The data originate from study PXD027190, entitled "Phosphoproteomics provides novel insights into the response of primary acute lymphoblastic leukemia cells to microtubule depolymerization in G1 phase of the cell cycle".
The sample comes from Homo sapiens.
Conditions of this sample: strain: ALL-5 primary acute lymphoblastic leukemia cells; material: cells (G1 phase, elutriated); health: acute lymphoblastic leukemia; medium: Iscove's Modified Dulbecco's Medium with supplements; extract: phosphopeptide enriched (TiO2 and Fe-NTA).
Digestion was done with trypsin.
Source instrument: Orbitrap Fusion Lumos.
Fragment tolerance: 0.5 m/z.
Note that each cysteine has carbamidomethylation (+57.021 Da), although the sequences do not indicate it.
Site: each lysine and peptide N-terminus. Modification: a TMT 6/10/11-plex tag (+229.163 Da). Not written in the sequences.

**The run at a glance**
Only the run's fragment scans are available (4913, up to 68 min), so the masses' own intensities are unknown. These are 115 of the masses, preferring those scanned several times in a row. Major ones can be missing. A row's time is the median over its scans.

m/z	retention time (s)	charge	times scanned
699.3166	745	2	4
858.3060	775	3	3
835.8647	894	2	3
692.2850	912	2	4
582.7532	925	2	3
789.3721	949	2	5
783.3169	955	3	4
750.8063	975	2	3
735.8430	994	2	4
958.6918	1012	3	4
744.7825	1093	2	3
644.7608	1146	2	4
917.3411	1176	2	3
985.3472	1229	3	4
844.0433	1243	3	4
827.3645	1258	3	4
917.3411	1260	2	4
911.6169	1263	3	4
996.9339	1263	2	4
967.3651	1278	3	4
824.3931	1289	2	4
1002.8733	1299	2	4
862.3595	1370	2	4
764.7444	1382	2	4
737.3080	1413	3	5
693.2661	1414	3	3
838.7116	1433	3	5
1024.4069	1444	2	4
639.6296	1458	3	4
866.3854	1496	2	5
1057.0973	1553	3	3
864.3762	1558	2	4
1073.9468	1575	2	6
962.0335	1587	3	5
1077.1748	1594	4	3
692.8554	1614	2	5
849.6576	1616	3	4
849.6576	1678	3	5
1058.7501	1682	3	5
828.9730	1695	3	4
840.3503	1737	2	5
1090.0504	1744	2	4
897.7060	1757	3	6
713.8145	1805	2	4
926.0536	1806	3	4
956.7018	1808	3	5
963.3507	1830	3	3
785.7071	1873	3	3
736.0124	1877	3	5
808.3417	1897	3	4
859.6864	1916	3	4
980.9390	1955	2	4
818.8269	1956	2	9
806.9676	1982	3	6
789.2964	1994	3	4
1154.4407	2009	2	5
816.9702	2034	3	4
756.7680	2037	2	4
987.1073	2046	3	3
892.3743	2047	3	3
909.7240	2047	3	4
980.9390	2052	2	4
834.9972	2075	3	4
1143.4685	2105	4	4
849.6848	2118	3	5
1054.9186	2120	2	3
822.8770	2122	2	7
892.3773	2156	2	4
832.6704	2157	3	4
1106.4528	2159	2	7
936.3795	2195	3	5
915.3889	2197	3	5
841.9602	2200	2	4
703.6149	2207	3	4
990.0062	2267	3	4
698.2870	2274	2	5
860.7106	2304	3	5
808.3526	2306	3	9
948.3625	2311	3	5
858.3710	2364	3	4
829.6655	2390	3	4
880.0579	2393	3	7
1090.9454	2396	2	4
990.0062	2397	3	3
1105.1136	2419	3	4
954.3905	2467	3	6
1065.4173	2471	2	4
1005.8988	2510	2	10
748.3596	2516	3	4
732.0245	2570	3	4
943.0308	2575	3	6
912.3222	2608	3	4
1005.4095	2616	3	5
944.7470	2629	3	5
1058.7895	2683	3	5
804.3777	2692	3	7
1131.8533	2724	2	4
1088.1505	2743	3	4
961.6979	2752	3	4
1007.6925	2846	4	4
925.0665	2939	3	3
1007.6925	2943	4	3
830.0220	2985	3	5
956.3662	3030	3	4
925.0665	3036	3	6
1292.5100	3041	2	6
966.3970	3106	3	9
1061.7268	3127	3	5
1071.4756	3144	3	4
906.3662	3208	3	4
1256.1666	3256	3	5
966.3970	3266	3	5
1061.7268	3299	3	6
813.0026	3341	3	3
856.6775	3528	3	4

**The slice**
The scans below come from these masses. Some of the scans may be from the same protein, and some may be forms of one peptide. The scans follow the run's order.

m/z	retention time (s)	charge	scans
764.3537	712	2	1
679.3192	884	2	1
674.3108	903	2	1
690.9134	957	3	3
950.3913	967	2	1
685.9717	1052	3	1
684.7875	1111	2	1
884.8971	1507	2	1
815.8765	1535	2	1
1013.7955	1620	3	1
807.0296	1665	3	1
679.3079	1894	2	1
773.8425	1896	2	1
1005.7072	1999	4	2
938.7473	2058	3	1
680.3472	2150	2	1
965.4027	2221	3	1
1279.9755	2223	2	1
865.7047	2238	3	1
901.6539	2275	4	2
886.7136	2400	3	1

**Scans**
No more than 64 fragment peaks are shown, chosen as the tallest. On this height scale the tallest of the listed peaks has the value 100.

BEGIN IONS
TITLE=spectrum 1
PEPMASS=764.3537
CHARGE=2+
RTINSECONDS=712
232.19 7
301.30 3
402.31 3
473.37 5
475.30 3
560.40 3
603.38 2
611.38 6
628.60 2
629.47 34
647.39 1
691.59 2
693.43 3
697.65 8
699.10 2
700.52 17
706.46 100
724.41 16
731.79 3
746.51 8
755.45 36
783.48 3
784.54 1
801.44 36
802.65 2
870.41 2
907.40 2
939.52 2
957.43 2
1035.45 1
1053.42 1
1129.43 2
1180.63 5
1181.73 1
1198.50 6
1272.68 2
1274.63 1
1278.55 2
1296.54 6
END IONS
Identified fragments:
y(2)	232.19
y(4)	475.30
y(5)	603.38
y(7)	801.44
b(1)	301.30
b(2)	402.31
b(3)	473.37
b(4)	560.40
b(10)	1296.54
y(7)-H2O	783.48
y(8)-H3PO4	870.41
y(9)-H3PO4	957.43
b(5)-H3PO4	629.47
b(10)-H3PO4	1198.50
prec-H2O²⁺	755.45
y(7)-H2O iso1	784.54
First choice: ATASS[Phospho]PTQQDGR (prob. 95%)
Protein: Centrosome-associated protein CEP250 (CEP250, Q9BV73)

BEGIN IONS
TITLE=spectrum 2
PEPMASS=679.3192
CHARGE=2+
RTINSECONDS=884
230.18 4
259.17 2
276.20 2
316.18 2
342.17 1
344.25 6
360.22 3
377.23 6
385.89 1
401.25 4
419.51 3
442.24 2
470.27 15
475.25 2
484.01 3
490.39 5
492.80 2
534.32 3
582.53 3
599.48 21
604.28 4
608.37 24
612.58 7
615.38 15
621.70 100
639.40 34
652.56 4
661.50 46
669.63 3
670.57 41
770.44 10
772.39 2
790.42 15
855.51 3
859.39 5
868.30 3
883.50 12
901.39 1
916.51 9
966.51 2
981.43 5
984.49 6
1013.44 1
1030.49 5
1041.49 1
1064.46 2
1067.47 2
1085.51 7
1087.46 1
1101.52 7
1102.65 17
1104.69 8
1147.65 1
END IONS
Identified fragments:
y(2)	276.20
y(3)	377.23
y(4)	490.39
y(5)	604.28
y(6)	661.50
y(7)	790.42
b(1)	344.25
b(2)	401.25
b(6)	868.30
b(7)	981.43
y(2)-NH3	259.17
y(3)-NH3	360.22
y(7)-H2O	772.39
y(8)-H3PO4	859.39
y(9)-H3PO4	916.51
b(3)-H3PO4	470.27
b(4)-H3PO4	599.48
b(6)-H3PO4	770.44
b(7)-H3PO4	883.50
b(8)-H3PO4	984.49
b(8)-H2O	1064.46
b(9)-H3PO4	1085.51
prec-H2O²⁺	670.57
First choice: NGS[Phospho]EGNITTR (prob. 99%)
Protein: Homeobox protein cut-like 1 (CUX1, P39880)

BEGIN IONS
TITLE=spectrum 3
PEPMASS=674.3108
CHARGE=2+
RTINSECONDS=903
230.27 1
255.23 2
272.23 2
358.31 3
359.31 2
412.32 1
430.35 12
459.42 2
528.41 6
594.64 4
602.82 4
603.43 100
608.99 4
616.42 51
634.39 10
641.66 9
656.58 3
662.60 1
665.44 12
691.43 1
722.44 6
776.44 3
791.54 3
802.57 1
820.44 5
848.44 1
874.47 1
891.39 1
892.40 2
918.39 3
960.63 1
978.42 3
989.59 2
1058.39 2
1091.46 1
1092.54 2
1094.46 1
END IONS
Identified fragments:
y(2)	272.23
y(3)	359.31
y(4)	430.35
y(6)	722.44
b(1)	358.31
b(5)	918.39
b(6)	989.59
y(4)-H2O	412.32
y(7)-H3PO4	791.54
y(8)-H3PO4	892.40
b(3)-H3PO4	528.41
b(4)-H3PO4	691.43
b(5)-H3PO4	820.44
b(7)-H3PO4	978.42
b(7)-H2O	1058.39
prec-H2O²⁺	665.44
First choice: QTS[Phospho]YEASPR (prob. 95%)
Protein: E3 ubiquitin-protein ligase RNF169 (RNF169, Q8NCN4)

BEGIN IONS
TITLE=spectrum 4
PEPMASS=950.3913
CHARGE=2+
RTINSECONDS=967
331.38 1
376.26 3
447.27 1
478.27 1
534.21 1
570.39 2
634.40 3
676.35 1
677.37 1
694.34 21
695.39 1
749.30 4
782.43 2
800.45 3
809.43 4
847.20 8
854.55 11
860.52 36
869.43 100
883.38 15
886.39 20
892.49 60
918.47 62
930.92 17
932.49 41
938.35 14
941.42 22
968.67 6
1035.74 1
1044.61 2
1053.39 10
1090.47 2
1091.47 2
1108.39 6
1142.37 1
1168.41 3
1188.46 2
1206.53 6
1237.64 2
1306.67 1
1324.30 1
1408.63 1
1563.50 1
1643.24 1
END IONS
Identified fragments:
y(1)	376.26
y(2)	447.27
y(4)	694.34
y(5)	809.43
y(6)	938.35
y(7)	1053.39
y(8)	1168.41
b(2)	478.27
b(5)	847.20
b(7)	1091.47
b(8)	1206.53
y(9)-H3PO4	1237.64
b(4)-H3PO4	634.40
b(5)-H3PO4	749.30
b(8)-H3PO4	1108.39
prec-H2O²⁺	941.42
y(4) iso1	695.39
First choice: TM[Oxidation]SS[Phospho]DDEDCSAK (prob. 55%) / TM[Oxidation]S[Phospho]SDDEDCSAK (prob. 40%)
Protein: Integrator complex subunit 10 (INTS10, Q9NVR2)

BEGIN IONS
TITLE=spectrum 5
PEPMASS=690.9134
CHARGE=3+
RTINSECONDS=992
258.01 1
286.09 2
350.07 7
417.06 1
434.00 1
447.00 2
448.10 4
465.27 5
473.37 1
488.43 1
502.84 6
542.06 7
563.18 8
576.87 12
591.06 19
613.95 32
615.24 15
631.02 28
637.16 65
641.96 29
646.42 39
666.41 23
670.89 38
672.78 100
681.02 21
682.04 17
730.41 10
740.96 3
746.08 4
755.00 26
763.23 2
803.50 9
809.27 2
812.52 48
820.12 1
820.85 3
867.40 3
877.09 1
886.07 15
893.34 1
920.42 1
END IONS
Identified fragments:
y(3)	448.10
y(4)	563.18
y(10)²⁺	670.89
b(4)	615.24
b(5)	730.41
b(6)	867.40
b(7)²⁺	502.84
b(11)²⁺	755.00
b(12)²⁺	812.52
b(12)³⁺	542.06
b(13)²⁺	886.07
b(13)³⁺	591.06
y(3)-H3PO4	350.07
y(4)-H3PO4	465.27
b(11)-H2O²⁺	746.08
b(12)-H2O²⁺	803.50
b(14)-H3PO4³⁺	613.95
First choice: VNGDDHHEEDMDM[Oxidation]S[Phospho]D (prob. 98%)
Protein: Serine/arginine-rich splicing factor 11 (SRSF11, Q05519)

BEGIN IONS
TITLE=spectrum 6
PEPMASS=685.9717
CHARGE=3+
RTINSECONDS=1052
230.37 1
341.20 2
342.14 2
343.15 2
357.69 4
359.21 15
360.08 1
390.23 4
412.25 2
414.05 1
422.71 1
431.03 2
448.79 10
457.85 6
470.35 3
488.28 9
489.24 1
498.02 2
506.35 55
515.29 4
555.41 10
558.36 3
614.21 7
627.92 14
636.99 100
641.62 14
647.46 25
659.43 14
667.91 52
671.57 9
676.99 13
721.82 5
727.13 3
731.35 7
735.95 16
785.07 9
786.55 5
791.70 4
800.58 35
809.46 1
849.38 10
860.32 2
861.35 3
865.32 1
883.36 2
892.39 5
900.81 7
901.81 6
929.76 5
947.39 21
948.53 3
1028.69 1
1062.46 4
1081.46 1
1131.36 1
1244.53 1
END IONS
Identified fragments:
y(3)	359.21
y(4)	488.28
y(6)	731.35
y(7)	860.32
y(7)²⁺	431.03
y(8)	947.39
y(9)	1062.46
b(1)	390.23
b(3)	558.36
b(4)²⁺	357.69
b(7)²⁺	555.41
y(3)-H2O	341.20
y(11)-H3PO4	1244.53
b(6)-H3PO4²⁺	448.79
b(7)-H3PO4²⁺	506.35
b(9)-H3PO4²⁺	614.21
b(11)-H3PO4²⁺	735.95
b(12)-H3PO4²⁺	800.58
b(14)-H3PO4²⁺	892.39
b(10)-H3PO4²⁺ or y(11)²⁺	671.57
b(11)²⁺ or y(14)-H3PO4²⁺	785.07
b(12)²⁺ or b(13)-H3PO4²⁺	849.38
y(3) iso1	360.08
y(4) iso1	489.24
y(8) iso1	948.53
First choice: CPARLS[Phospho]DSENEEPSR (prob. 99%)
Protein: E3 ubiquitin-protein ligase RNF169 (RNF169, Q8NCN4)

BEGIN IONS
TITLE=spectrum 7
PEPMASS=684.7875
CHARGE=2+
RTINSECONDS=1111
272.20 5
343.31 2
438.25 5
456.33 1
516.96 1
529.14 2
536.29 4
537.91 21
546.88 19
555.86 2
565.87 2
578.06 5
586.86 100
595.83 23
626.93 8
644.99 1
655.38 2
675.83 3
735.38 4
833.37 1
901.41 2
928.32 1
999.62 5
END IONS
Identified fragments:
y(2)	272.20
y(4)	536.29
b(1)	343.31
b(4)	833.37
y(4)-H3PO4	438.25
y(7)-H3PO4	928.32
b(4)-H3PO4	735.38
b(6)-H3PO4	999.62
prec-H2O²⁺	675.83
First choice: LS[Phospho]RS[Phospho]PS[Phospho]PR (prob. 75%)
Protein: Serine/arginine-rich splicing factor 11 (SRSF11, Q05519), if the peptide is right

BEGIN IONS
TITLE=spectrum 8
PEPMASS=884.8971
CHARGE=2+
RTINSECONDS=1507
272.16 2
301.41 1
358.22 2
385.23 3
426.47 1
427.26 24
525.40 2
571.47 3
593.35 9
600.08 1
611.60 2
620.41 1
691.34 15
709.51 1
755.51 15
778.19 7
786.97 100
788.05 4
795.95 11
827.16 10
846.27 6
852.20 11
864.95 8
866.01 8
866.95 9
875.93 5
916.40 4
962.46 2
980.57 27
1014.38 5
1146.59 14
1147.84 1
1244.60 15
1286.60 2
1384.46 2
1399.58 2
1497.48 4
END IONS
Identified fragments:
y(2)	272.16
y(3)	385.23
y(5)	571.47
y(7)	755.51
y(9)	980.57
y(11)	1244.60
b(2)	358.22
b(7)	1014.38
b(12)	1497.48
y(11)-H3PO4	1146.59
b(3)-H3PO4	427.26
b(5)-H3PO4	691.34
b(7)-H3PO4	916.40
b(11)-H3PO4	1286.60
b(12)-H3PO4	1399.58
prec-H2O²⁺	875.93
First choice: AGS[Phospho]PS[Phospho]PQPSGELPR (prob. 99%)
Protein: Rho GTPase-activating protein 45 (ARHGAP45, Q92619)

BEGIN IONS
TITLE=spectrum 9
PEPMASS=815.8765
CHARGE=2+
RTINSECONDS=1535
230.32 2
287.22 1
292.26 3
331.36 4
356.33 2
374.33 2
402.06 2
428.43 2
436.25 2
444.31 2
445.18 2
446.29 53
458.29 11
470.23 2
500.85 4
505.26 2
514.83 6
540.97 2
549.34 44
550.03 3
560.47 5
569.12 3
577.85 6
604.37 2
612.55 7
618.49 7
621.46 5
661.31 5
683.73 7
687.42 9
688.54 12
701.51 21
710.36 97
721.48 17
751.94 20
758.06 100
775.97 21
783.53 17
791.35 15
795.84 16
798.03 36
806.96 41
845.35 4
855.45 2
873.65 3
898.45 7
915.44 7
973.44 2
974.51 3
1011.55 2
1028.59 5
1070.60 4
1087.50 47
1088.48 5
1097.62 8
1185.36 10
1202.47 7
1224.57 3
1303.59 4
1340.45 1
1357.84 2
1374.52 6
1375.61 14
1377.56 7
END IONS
Identified fragments:
y(2)	292.26
y(4)	436.25
y(10)	1185.36
b(1)	331.36
b(2)	446.29
b(3)	560.47
b(4)	688.54
b(6)	915.44
b(6)²⁺	458.29
b(7)	1028.59
y(5)-H3PO4	505.26
y(8)-H3PO4	845.35
y(9)-H3PO4	973.44
y(10)-H3PO4	1087.50
y(11)-H3PO4	1202.47
b(6)-NH3	898.45
b(7)-NH3	1011.55
b(8)-H3PO4	1097.62
b(8)-H3PO4²⁺	549.34
b(9)-H3PO4²⁺	577.85
b(10)-H3PO4²⁺	621.46
b(11)-H3PO4²⁺	701.51
a(9)	1224.57
prec-H2O²⁺	806.96
y(10)-H3PO4 iso1	1088.48
First choice: TDNQARLS[Phospho]GSCL (prob. 98%)
Protein: 3-keto-steroid reductase/17-beta-hydroxysteroid dehydrogenase 7 (HSD17B7, P56937)

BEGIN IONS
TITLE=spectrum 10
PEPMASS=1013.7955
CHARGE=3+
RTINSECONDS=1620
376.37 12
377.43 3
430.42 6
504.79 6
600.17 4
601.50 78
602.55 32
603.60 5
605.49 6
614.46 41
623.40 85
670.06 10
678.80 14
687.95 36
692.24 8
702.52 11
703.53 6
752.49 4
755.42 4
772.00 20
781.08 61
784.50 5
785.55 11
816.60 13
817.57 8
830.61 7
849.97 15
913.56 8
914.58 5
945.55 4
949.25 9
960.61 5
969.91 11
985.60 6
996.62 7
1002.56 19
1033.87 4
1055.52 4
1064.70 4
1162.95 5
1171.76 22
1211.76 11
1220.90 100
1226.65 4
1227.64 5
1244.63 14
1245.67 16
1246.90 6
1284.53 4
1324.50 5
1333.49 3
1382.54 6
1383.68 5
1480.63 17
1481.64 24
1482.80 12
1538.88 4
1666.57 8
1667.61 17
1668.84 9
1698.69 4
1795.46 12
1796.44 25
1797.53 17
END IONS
Identified fragments:
y(1)	376.37
y(3)	601.50
y(4)	702.52
y(5)	816.60
y(6)	945.55
y(9)	1244.63
b(2)	430.42
b(5)	784.50
b(6)	913.56
b(11)	1480.63
y(9)-H2O	1226.65
y(9)-NH3	1227.64
b(11)-H3PO4²⁺	692.24
y(1) iso1	377.43
y(3) iso1	602.55
y(4) iso1	703.53
y(5) iso1	817.57
b(6) iso1	914.58
First choice: VTPQEEADS[Phospho]DVGEEPDSENTPQK (prob. 90%) / VTPQEEADSDVGEEPDS[Phospho]ENTPQK (prob. 5%)
Protein: FYVE, RhoGEF and PH domain-containing protein 3 (FGD3, Q5JSP0)

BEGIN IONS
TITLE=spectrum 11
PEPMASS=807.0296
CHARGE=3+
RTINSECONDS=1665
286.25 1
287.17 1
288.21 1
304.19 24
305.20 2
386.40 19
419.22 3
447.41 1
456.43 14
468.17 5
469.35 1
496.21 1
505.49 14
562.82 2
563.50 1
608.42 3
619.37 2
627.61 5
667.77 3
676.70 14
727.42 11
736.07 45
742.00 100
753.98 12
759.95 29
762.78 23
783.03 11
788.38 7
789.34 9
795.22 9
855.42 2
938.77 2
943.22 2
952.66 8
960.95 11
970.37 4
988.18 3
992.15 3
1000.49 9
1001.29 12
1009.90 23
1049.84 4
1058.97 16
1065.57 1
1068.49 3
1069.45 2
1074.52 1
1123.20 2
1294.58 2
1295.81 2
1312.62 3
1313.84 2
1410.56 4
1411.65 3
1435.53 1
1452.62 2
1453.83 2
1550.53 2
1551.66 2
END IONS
Identified fragments:
y(2)	304.19
y(3)	419.22
y(6)²⁺	386.40
y(7)	952.66
y(8)²⁺	505.49
y(11)²⁺	676.70
b(8)	1068.49
b(10)	1295.81
b(11)	1410.56
b(16)²⁺	1001.29
b(18)²⁺	1123.20
y(8)-H3PO4²⁺	456.43
y(11)-H3PO4²⁺	627.61
b(11)-H3PO4	1312.62
b(16)-H2O²⁺	992.15
b(8) iso1	1069.45
b(11) iso1	1411.65
First choice: GPTS[Phospho]TSIDNIDGT[Phospho]PVRDER (prob. 50%) / GPTSTS[Phospho]IDNIDGT[Phospho]PVRDER (prob. 20%) / GPT[Phospho]STSIDNIDGT[Phospho]PVRDER (prob. 20%) / GPTST[Phospho]SIDNIDGT[Phospho]PVRDER (prob. 10%)
Protein: Regulation of nuclear pre-mRNA domain-containing protein 2 (RPRD2, Q5VT52)

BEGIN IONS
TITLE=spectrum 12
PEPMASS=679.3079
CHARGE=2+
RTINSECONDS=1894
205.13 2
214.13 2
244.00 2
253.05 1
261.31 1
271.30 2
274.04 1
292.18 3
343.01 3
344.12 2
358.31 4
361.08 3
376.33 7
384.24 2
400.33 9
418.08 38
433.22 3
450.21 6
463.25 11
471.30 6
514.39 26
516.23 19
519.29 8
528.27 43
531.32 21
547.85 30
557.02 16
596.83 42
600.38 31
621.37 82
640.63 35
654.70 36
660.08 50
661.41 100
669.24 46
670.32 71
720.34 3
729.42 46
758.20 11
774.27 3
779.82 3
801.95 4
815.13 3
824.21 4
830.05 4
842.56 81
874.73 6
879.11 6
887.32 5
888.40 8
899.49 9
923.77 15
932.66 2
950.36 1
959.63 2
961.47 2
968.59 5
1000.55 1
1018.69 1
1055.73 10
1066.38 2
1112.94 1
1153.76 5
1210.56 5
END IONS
Identified fragments:
y(2)	205.13
y(3)	292.18
y(5)	516.23
y(7)	758.20
y(8)	887.32
b(1)	358.31
b(2)	471.30
b(3)	600.38
b(4)	729.42
b(5)	842.56
b(6)	899.49
b(9)	1210.56
y(4)-H3PO4	361.08
y(5)-H3PO4	418.08
y(6)-H3PO4	531.32
b(7)-H3PO4	968.59
prec-H2O²⁺	670.32
First choice: QLEELGS[Phospho]SGE (prob. 85%) / QLEELGSS[Phospho]GE (prob. 15%)
Protein: Centrosomal protein of 83 kDa (CEP83, Q9Y592)

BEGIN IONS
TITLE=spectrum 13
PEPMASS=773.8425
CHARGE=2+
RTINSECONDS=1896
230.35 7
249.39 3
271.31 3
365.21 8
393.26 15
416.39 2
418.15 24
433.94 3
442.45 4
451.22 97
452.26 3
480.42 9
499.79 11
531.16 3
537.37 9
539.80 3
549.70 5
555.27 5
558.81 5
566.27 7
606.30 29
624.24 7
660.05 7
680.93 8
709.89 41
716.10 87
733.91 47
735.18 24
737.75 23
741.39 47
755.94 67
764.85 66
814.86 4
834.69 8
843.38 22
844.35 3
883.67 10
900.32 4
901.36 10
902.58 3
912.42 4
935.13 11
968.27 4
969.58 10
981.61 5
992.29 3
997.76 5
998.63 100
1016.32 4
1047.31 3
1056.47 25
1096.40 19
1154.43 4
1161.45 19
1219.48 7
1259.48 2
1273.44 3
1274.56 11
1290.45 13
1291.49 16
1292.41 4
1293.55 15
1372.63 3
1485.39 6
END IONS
Identified fragments:
y(3)	451.22
y(4)	566.27
y(6)	843.38
y(9)	1154.43
b(1)	393.26
b(2)	480.42
b(3)	537.37
b(6)	981.61
b(7)	1096.40
b(8)	1259.48
b(9)	1372.63
y(7)-H3PO4	912.42
y(7)-H2O	992.29
y(8)-H3PO4	969.58
y(9)-H3PO4	1056.47
b(4)-H3PO4	606.30
b(7)-H3PO4	998.63
b(8)-H3PO4	1161.45
b(9)-H3PO4	1274.56
a(1)	365.21
prec-H2O²⁺	764.85
y(6) iso1	844.35
First choice: YSGS[Phospho]YNDYLR (prob. 99%)
Protein: RNA-binding protein 14 (RBM14, Q96PK6)

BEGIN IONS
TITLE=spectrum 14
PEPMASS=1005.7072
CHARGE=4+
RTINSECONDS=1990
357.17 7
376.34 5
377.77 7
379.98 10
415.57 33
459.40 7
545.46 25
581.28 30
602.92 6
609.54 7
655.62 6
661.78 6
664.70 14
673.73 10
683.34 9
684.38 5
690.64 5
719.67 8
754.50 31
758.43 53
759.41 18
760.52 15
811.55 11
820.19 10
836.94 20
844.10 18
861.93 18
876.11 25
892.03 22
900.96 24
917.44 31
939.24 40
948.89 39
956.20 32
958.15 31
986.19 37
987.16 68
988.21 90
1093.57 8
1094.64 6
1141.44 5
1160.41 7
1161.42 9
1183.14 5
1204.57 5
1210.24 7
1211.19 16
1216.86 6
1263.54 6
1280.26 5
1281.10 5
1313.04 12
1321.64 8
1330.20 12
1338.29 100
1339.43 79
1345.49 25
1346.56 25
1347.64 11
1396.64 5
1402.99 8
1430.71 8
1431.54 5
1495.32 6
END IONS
Identified fragments:
y(6)	758.43
y(6)²⁺	379.98
y(7)	939.24
y(12)	1396.64
y(20)²⁺	1093.57
y(25)²⁺	1338.29
y(27)²⁺	1430.71
b(5)	683.34
b(6)	754.50
b(7)	917.44
b(9)²⁺	545.46
b(10)	1160.41
b(12)	1345.49
b(25)²⁺	1313.04
y(19)-H3PO4²⁺	988.21
y(22)-H3PO4²⁺	1161.42
b(5) iso1	684.38
y(6) iso1	759.41
b(12) iso1	1346.56
First choice: GQPGNAYDGAGQPSAAYLSM[Oxidation]SQGAVANANST[Phospho]PPPYER (prob. 55%) / GQPGNAYDGAGQPSAAYLSM[Oxidation]SQGAVANANS[Phospho]TPPPYER (prob. 30%)
Protein: RNA-binding protein 14 (RBM14, Q96PK6)

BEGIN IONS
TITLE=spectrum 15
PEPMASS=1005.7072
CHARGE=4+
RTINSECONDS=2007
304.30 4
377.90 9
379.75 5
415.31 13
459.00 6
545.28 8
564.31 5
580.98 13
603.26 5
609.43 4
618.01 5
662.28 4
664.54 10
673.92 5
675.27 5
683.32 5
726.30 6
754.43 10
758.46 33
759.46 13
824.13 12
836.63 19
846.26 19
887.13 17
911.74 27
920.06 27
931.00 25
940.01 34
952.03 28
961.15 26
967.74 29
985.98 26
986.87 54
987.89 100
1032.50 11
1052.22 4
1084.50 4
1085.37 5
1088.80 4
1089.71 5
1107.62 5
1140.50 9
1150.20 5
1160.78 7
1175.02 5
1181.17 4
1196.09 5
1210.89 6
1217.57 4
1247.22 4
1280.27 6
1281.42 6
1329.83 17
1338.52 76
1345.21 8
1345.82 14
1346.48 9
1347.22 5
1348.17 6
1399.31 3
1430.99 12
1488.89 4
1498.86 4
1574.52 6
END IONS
Identified fragments:
y(2)	304.30
y(4)	564.31
y(6)	758.46
y(6)²⁺	379.75
y(9)	1140.50
y(17)²⁺	920.06
y(21)²⁺	1175.02
y(25)²⁺	1338.52
y(27)²⁺	1430.99
b(2)	415.31
b(5)	683.32
b(6)	754.43
b(6)²⁺	377.90
b(8)	1032.50
b(9)²⁺	545.28
b(10)²⁺	580.98
b(11)	1217.57
b(12)	1345.82
b(16)²⁺	836.63
b(26)²⁺	1348.17
y(19)-H3PO4²⁺	987.89
y(20)-H2O²⁺	1084.50
b(29)-H2O²⁺	1488.89
y(6) iso1	759.46
First choice: GQPGNAYDGAGQPSAAYLSM[Oxidation]SQGAVANANST[Phospho]PPPYER (prob. 60%) / GQPGNAYDGAGQPSAAYLSM[Oxidation]SQGAVANANS[Phospho]TPPPYER (prob. 25%)
Protein: RNA-binding protein 14 (RBM14, Q96PK6)

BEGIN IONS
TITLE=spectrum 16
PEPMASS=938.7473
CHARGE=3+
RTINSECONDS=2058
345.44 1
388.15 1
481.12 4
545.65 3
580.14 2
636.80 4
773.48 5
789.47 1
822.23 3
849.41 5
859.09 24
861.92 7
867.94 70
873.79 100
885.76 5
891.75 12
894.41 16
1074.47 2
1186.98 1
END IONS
Identified fragments:
y(6)²⁺	481.12
y(7)²⁺	545.65
y(12)²⁺	861.92
b(5)	789.47
y(9)-H3PO4²⁺	636.80
First choice: DSGNWDTSGS[Phospho]ELS[Phospho]EGELEKR (prob. 30%) / DSGNWDTS[Phospho]GSELS[Phospho]EGELEKR (prob. 20%) / DSGNWDTS[Phospho]GS[Phospho]ELSEGELEKR (prob. 10%) / DSGNWDT[Phospho]SGSELS[Phospho]EGELEKR (prob. 10%)
Protein: Pre-mRNA-processing factor 40 homolog A (PRPF40A, O75400), if the peptide is right

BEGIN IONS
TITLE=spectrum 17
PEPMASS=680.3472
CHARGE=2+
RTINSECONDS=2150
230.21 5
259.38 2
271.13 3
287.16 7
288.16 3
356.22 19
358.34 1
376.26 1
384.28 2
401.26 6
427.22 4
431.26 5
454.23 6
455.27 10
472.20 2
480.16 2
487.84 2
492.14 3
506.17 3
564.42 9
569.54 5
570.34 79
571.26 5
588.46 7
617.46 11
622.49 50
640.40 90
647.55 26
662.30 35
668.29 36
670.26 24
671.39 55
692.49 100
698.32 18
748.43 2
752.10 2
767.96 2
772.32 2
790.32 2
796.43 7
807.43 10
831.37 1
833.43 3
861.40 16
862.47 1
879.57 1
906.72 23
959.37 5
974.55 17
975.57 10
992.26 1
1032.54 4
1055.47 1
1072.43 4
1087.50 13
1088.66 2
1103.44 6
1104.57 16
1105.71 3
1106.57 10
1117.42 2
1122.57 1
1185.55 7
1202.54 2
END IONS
Identified fragments:
y(3)	401.26
y(4)	564.42
y(5)	692.49
y(6)	807.43
y(7)	906.72
b(1)	287.16
b(2)	454.23
b(4)	668.29
b(5)	796.43
b(6)	959.37
b(7)	1072.43
b(8)	1185.55
y(3)-NH3	384.28
b(2)-H3PO4	356.22
b(3)-H3PO4	455.27
b(4)-H3PO4	570.34
b(5)-H3PO4	698.32
b(6)-H3PO4	861.40
b(7)-H3PO4	974.55
a(1)	259.38
a(4)	640.40
prec-H2O²⁺	671.39
b(4)-H3PO4 iso1	571.26
b(6)-H3PO4 iso1	862.47
First choice: GS[Phospho]VDQYLLR (prob. 99%)
Protein: E3 ubiquitin-protein ligase RNF169 (RNF169, Q8NCN4)

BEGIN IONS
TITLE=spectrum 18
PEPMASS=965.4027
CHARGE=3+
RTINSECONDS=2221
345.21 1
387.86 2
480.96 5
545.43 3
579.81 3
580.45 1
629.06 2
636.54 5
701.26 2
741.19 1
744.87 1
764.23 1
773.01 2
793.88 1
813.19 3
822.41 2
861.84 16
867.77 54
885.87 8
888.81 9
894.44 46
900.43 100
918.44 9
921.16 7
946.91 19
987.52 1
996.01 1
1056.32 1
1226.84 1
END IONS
Identified fragments:
y(6)²⁺	480.96
y(7)²⁺	545.43
y(12)²⁺	861.84
b(1)	345.21
y(8)-H3PO4²⁺	579.81
y(9)-H3PO4²⁺	636.54
y(12)-H3PO4²⁺	813.19
y(14)-H3PO4²⁺	946.91
b(13)-H2O²⁺	894.44
First choice: DSGNWDTS[Phospho]GS[Phospho]ELS[Phospho]EGELEKR (prob. 45%) / DSGNWDT[Phospho]SGS[Phospho]ELS[Phospho]EGELEKR (prob. 15%) / DSGNWDT[Phospho]S[Phospho]GSELS[Phospho]EGELEKR (prob. 15%)
Protein: Pre-mRNA-processing factor 40 homolog A (PRPF40A, O75400), if the peptide is right

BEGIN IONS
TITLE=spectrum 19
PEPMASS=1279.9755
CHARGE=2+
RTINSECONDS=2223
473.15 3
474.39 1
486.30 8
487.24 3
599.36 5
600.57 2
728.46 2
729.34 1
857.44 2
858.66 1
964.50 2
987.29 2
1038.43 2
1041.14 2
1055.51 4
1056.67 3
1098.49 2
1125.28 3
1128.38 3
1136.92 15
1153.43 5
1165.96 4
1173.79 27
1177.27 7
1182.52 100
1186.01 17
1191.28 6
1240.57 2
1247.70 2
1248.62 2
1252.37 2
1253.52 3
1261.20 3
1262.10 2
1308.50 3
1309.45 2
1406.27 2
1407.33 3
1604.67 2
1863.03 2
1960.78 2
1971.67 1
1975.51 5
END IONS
Identified fragments:
y(4)	486.30
y(5)	599.36
y(6)	728.46
y(7)	857.44
y(9)	1153.43
b(2)	473.15
b(6)	964.50
b(9)	1406.27
y(9)-H3PO4	1055.51
b(9)-H3PO4	1308.50
b(14)-H3PO4	1975.51
y(4) iso1	487.24
b(9)-H3PO4 iso1	1309.45
First choice: QDCCGNCS[Phospho]DS[Phospho]EEELPTRL (prob. 90%)
Protein: G protein-coupled receptor kinase 6 (GRK6, P43250)

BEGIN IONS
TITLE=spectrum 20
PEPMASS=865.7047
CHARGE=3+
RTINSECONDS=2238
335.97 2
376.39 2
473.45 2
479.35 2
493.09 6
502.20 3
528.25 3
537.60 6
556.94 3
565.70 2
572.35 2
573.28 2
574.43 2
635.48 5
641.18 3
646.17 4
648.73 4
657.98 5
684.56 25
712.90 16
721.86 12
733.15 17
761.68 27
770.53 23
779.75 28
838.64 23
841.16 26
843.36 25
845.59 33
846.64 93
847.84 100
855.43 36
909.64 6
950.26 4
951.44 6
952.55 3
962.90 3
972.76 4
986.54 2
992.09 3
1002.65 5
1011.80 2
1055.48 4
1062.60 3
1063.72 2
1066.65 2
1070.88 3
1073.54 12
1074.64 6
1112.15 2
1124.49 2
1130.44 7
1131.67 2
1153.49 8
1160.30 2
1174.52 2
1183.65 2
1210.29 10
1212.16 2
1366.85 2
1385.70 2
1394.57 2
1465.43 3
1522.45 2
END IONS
Identified fragments:
y(3)	502.20
y(11)	1210.29
y(12)²⁺	641.18
y(14)	1465.43
y(14)²⁺	733.15
y(15)	1522.45
b(8)	1002.65
b(9)	1073.54
b(10)	1130.44
b(12)²⁺	657.98
b(13)	1385.70
b(14)²⁺	721.86
b(15)²⁺	770.53
y(10)-H3PO4²⁺	528.25
y(21)-H3PO4²⁺	1011.80
b(4)-H2O	572.35
y(15)-H3PO4²⁺ or b(14)-H2O²⁺	712.90
y(15)²⁺ or b(15)-H2O²⁺	761.68
b(9) iso1	1074.64
First choice: ASSDIVSLAGPSAGPGS[Phospho]SEGGCS[Phospho]R (prob. 30%) / ASSDIVSLAGPSAGPGS[Phospho]S[Phospho]EGGCSR (prob. 30%) / ASSDIVSLAGPSAGPGSS[Phospho]EGGCS[Phospho]R (prob. 25%)
Protein: Protein FAM110A (FAM110A, Q9BQ89)

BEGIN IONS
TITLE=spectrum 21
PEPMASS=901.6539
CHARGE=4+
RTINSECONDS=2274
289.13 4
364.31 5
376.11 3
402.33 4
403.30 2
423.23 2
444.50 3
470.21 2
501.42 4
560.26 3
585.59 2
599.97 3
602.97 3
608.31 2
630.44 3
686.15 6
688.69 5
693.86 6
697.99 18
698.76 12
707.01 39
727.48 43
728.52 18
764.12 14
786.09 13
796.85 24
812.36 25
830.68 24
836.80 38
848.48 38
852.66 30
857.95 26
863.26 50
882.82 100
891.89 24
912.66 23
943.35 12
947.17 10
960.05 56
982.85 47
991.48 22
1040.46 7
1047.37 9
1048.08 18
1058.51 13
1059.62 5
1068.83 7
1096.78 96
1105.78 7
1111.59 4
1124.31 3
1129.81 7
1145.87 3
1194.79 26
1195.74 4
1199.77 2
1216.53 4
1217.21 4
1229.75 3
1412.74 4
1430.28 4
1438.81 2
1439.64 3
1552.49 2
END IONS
Identified fragments:
y(2)	289.13
y(3)	402.33
y(6)	727.48
y(6)²⁺	364.31
y(8)	943.35
y(9)	1058.51
y(11)	1216.53
y(13)	1412.74
y(13)²⁺	707.01
y(22)²⁺	1217.21
b(14)²⁺	912.66
b(18)²⁺	1096.78
b(20)²⁺	1194.79
y(10)-H2O	1111.59
b(14)-H3PO4²⁺	863.26
b(18)-H3PO4²⁺	1047.37
b(20)-H3PO4²⁺	1145.87
b(25)-H2O²⁺	1430.28
b(12)²⁺ or y(15)²⁺	812.36
b(16)²⁺ or y(19)²⁺	991.48
y(6) iso1	728.52
y(9) iso1	1059.62
First choice: VDGETAS[Phospho]DSES[Phospho]RAESAPLPVSADDTPEVLNR (prob. 20%) / VDGETAS[Phospho]DS[Phospho]ESRAESAPLPVSADDTPEVLNR (prob. 10%) / VDGETAS[Phospho]DSESRAES[Phospho]APLPVSADDTPEVLNR (prob. 10%) / VDGETASDS[Phospho]ES[Phospho]RAESAPLPVSADDTPEVLNR (prob. 10%)
Protein: Phosphatidate cytidylyltransferase 2 (CDS2, O95674), if the peptide is right

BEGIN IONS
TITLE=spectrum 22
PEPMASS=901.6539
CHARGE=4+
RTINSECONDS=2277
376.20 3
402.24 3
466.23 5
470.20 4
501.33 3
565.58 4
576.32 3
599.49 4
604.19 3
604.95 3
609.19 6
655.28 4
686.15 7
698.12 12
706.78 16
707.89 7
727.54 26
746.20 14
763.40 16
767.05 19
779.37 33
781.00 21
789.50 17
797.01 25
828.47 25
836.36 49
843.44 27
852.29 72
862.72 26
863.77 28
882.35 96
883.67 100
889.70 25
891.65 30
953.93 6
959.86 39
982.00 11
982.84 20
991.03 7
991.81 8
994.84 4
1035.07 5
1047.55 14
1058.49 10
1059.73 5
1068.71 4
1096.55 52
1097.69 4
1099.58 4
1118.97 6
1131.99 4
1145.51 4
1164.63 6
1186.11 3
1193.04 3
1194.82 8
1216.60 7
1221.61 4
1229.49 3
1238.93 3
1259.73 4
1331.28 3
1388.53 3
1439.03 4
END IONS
Identified fragments:
y(3)	402.24
y(6)	727.54
y(7)	828.47
y(9)	1058.49
y(10)²⁺	565.58
y(11)	1216.60
b(7)	889.70
b(18)²⁺	1096.55
b(20)²⁺	1194.82
b(23)²⁺	1331.28
y(17)-H3PO4²⁺	882.35
y(19)-H3PO4²⁺	982.00
y(22)-H3PO4³⁺	779.37
b(17)-H3PO4²⁺	991.03
b(18)-H3PO4²⁺	1047.55
First choice: VDGETASDS[Phospho]ESRAES[Phospho]APLPVSADDTPEVLNR (prob. 20%) / VDGETAS[Phospho]DSESRAES[Phospho]APLPVSADDTPEVLNR (prob. 15%) / VDGETASDSES[Phospho]RAES[Phospho]APLPVSADDTPEVLNR (prob. 10%) / VDGETASDS[Phospho]ES[Phospho]RAESAPLPVSADDTPEVLNR (prob. 10%)
Protein: Phosphatidate cytidylyltransferase 2 (CDS2, O95674), if the peptide is right

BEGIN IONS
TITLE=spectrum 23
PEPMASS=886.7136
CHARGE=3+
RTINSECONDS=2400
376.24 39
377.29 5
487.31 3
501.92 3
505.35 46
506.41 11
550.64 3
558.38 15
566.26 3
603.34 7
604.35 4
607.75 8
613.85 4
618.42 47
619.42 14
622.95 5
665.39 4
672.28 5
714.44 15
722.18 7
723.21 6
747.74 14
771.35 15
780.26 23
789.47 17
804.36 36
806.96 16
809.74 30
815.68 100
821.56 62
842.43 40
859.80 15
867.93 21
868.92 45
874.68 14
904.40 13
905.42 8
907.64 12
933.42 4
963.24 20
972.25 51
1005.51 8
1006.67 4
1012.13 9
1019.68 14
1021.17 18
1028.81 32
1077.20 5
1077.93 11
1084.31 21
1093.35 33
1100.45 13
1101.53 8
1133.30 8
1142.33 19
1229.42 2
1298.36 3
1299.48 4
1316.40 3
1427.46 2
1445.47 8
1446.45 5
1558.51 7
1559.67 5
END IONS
Identified fragments:
y(1)	376.24
y(2)	505.35
y(3)	618.42
y(5)	804.36
y(6)	933.42
y(7)	1100.45
b(4)	603.34
b(5)	789.47
b(6)	904.40
b(7)	1005.51
b(9)	1229.42
b(10)	1316.40
b(11)	1445.47
b(12)	1558.51
b(12)²⁺	780.26
b(16)²⁺	1021.17
b(18)²⁺	1142.33
y(2)-H2O	487.31
y(7)-H3PO4²⁺	501.92
y(8)-H3PO4²⁺	558.38
y(9)-H3PO4²⁺	622.95
y(13)-H2O²⁺	868.92
y(15)-H2O²⁺	1019.68
b(9)-H3PO4²⁺	566.26
b(10)-NH3	1299.48
b(11)-H2O	1427.46
b(11)-H2O²⁺	714.44
b(15)-H3PO4²⁺	907.64
b(16)-H3PO4²⁺	972.25
b(16)-H2O²⁺	1012.13
b(18)-H3PO4²⁺	1093.35
y(15)²⁺ or b(17)-H3PO4²⁺	1028.81
y(1) iso1	377.29
y(2) iso1	506.41
b(4) iso1	604.35
y(3) iso1	619.42
b(6) iso1	905.42
b(7) iso1	1006.67
y(7) iso1	1101.53
b(11) iso1	1446.45
b(12) iso1	1559.67
First choice: DSGNWDTS[Phospho]GSELS[Phospho]EGELEK (prob. 90%) / DSGNWDT[Phospho]SGSELS[Phospho]EGELEK (prob. 5%)
Protein: Pre-mRNA-processing factor 40 homolog A (PRPF40A, O75400)

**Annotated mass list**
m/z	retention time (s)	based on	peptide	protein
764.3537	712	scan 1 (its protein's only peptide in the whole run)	ATASS[Phospho]PTQQDGR	CEP250 (rests on one peptide)
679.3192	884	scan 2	NGS[Phospho]EGNITTR	CUX1
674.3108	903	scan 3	QTS[Phospho]YEASPR	RNF169
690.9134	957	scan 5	VNGDDHHEEDMDM[Oxidation]S[Phospho]D	SRSF11
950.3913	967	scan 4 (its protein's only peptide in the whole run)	TM[Oxidation]SS[Phospho]DDEDCSAK (site uncertain)	INTS10 (rests on one peptide)
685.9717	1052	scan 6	CPARLS[Phospho]DSENEEPSR	RNF169
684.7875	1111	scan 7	LS[Phospho]RS[Phospho]PS[Phospho]PR (uncertain)	SRSF11, if the peptide is right
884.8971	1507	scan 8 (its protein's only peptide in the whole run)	AGS[Phospho]PS[Phospho]PQPSGELPR	ARHGAP45 (rests on one peptide)
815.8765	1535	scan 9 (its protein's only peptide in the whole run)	TDNQARLS[Phospho]GSCL	HSD17B7 (rests on one peptide)
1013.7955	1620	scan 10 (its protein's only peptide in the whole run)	VTPQEEADS[Phospho]DVGEEPDSENTPQK (site uncertain)	FGD3 (rests on one peptide)
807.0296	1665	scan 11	GPTS[Phospho]TSIDNIDGT[Phospho]PVRDER (site uncertain)	RPRD2
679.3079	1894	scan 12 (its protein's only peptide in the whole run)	QLEELGS[Phospho]SGE (site uncertain)	CEP83 (rests on one peptide)
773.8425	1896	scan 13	YSGS[Phospho]YNDYLR	RBM14
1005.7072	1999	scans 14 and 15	GQPGNAYDGAGQPSAAYLSM[Oxidation]SQGAVANANST[Phospho]PPPYER (site uncertain)	RBM14
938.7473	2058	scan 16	DSGNWDTSGS[Phospho]ELS[Phospho]EGELEKR (only a guess)	PRPF40A, if the peptide is right
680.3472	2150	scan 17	GS[Phospho]VDQYLLR	RNF169
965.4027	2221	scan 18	DSGNWDTS[Phospho]GS[Phospho]ELS[Phospho]EGELEKR (only a guess)	PRPF40A, if the peptide is right
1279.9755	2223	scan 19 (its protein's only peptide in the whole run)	QDCCGNCS[Phospho]DS[Phospho]EEELPTRL	GRK6 (rests on one peptide)
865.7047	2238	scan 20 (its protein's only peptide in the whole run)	ASSDIVSLAGPSAGPGS[Phospho]SEGGCS[Phospho]R (site uncertain)	FAM110A (rests on one peptide)
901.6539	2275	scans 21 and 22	VDGETAS[Phospho]DSES[Phospho]RAESAPLPVSADDTPEVLNR (only a guess)	CDS2, if the peptide is right
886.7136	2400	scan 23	DSGNWDTS[Phospho]GSELS[Phospho]EGELEK (site uncertain)	PRPF40A

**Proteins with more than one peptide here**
- Scans 3, 6 and 17: 3 peptides of E3 ubiquitin-protein ligase RNF169 (RNF169, Q8NCN4). These scans cover residues 242-256, 421-429 and 692-700 of its 708 residues.
- Scans 13, 14 and 15: 2 peptides of RNA-binding protein 14 (RBM14, Q96PK6). These scans cover residues 542-578 and 648-657 of its 669 residues.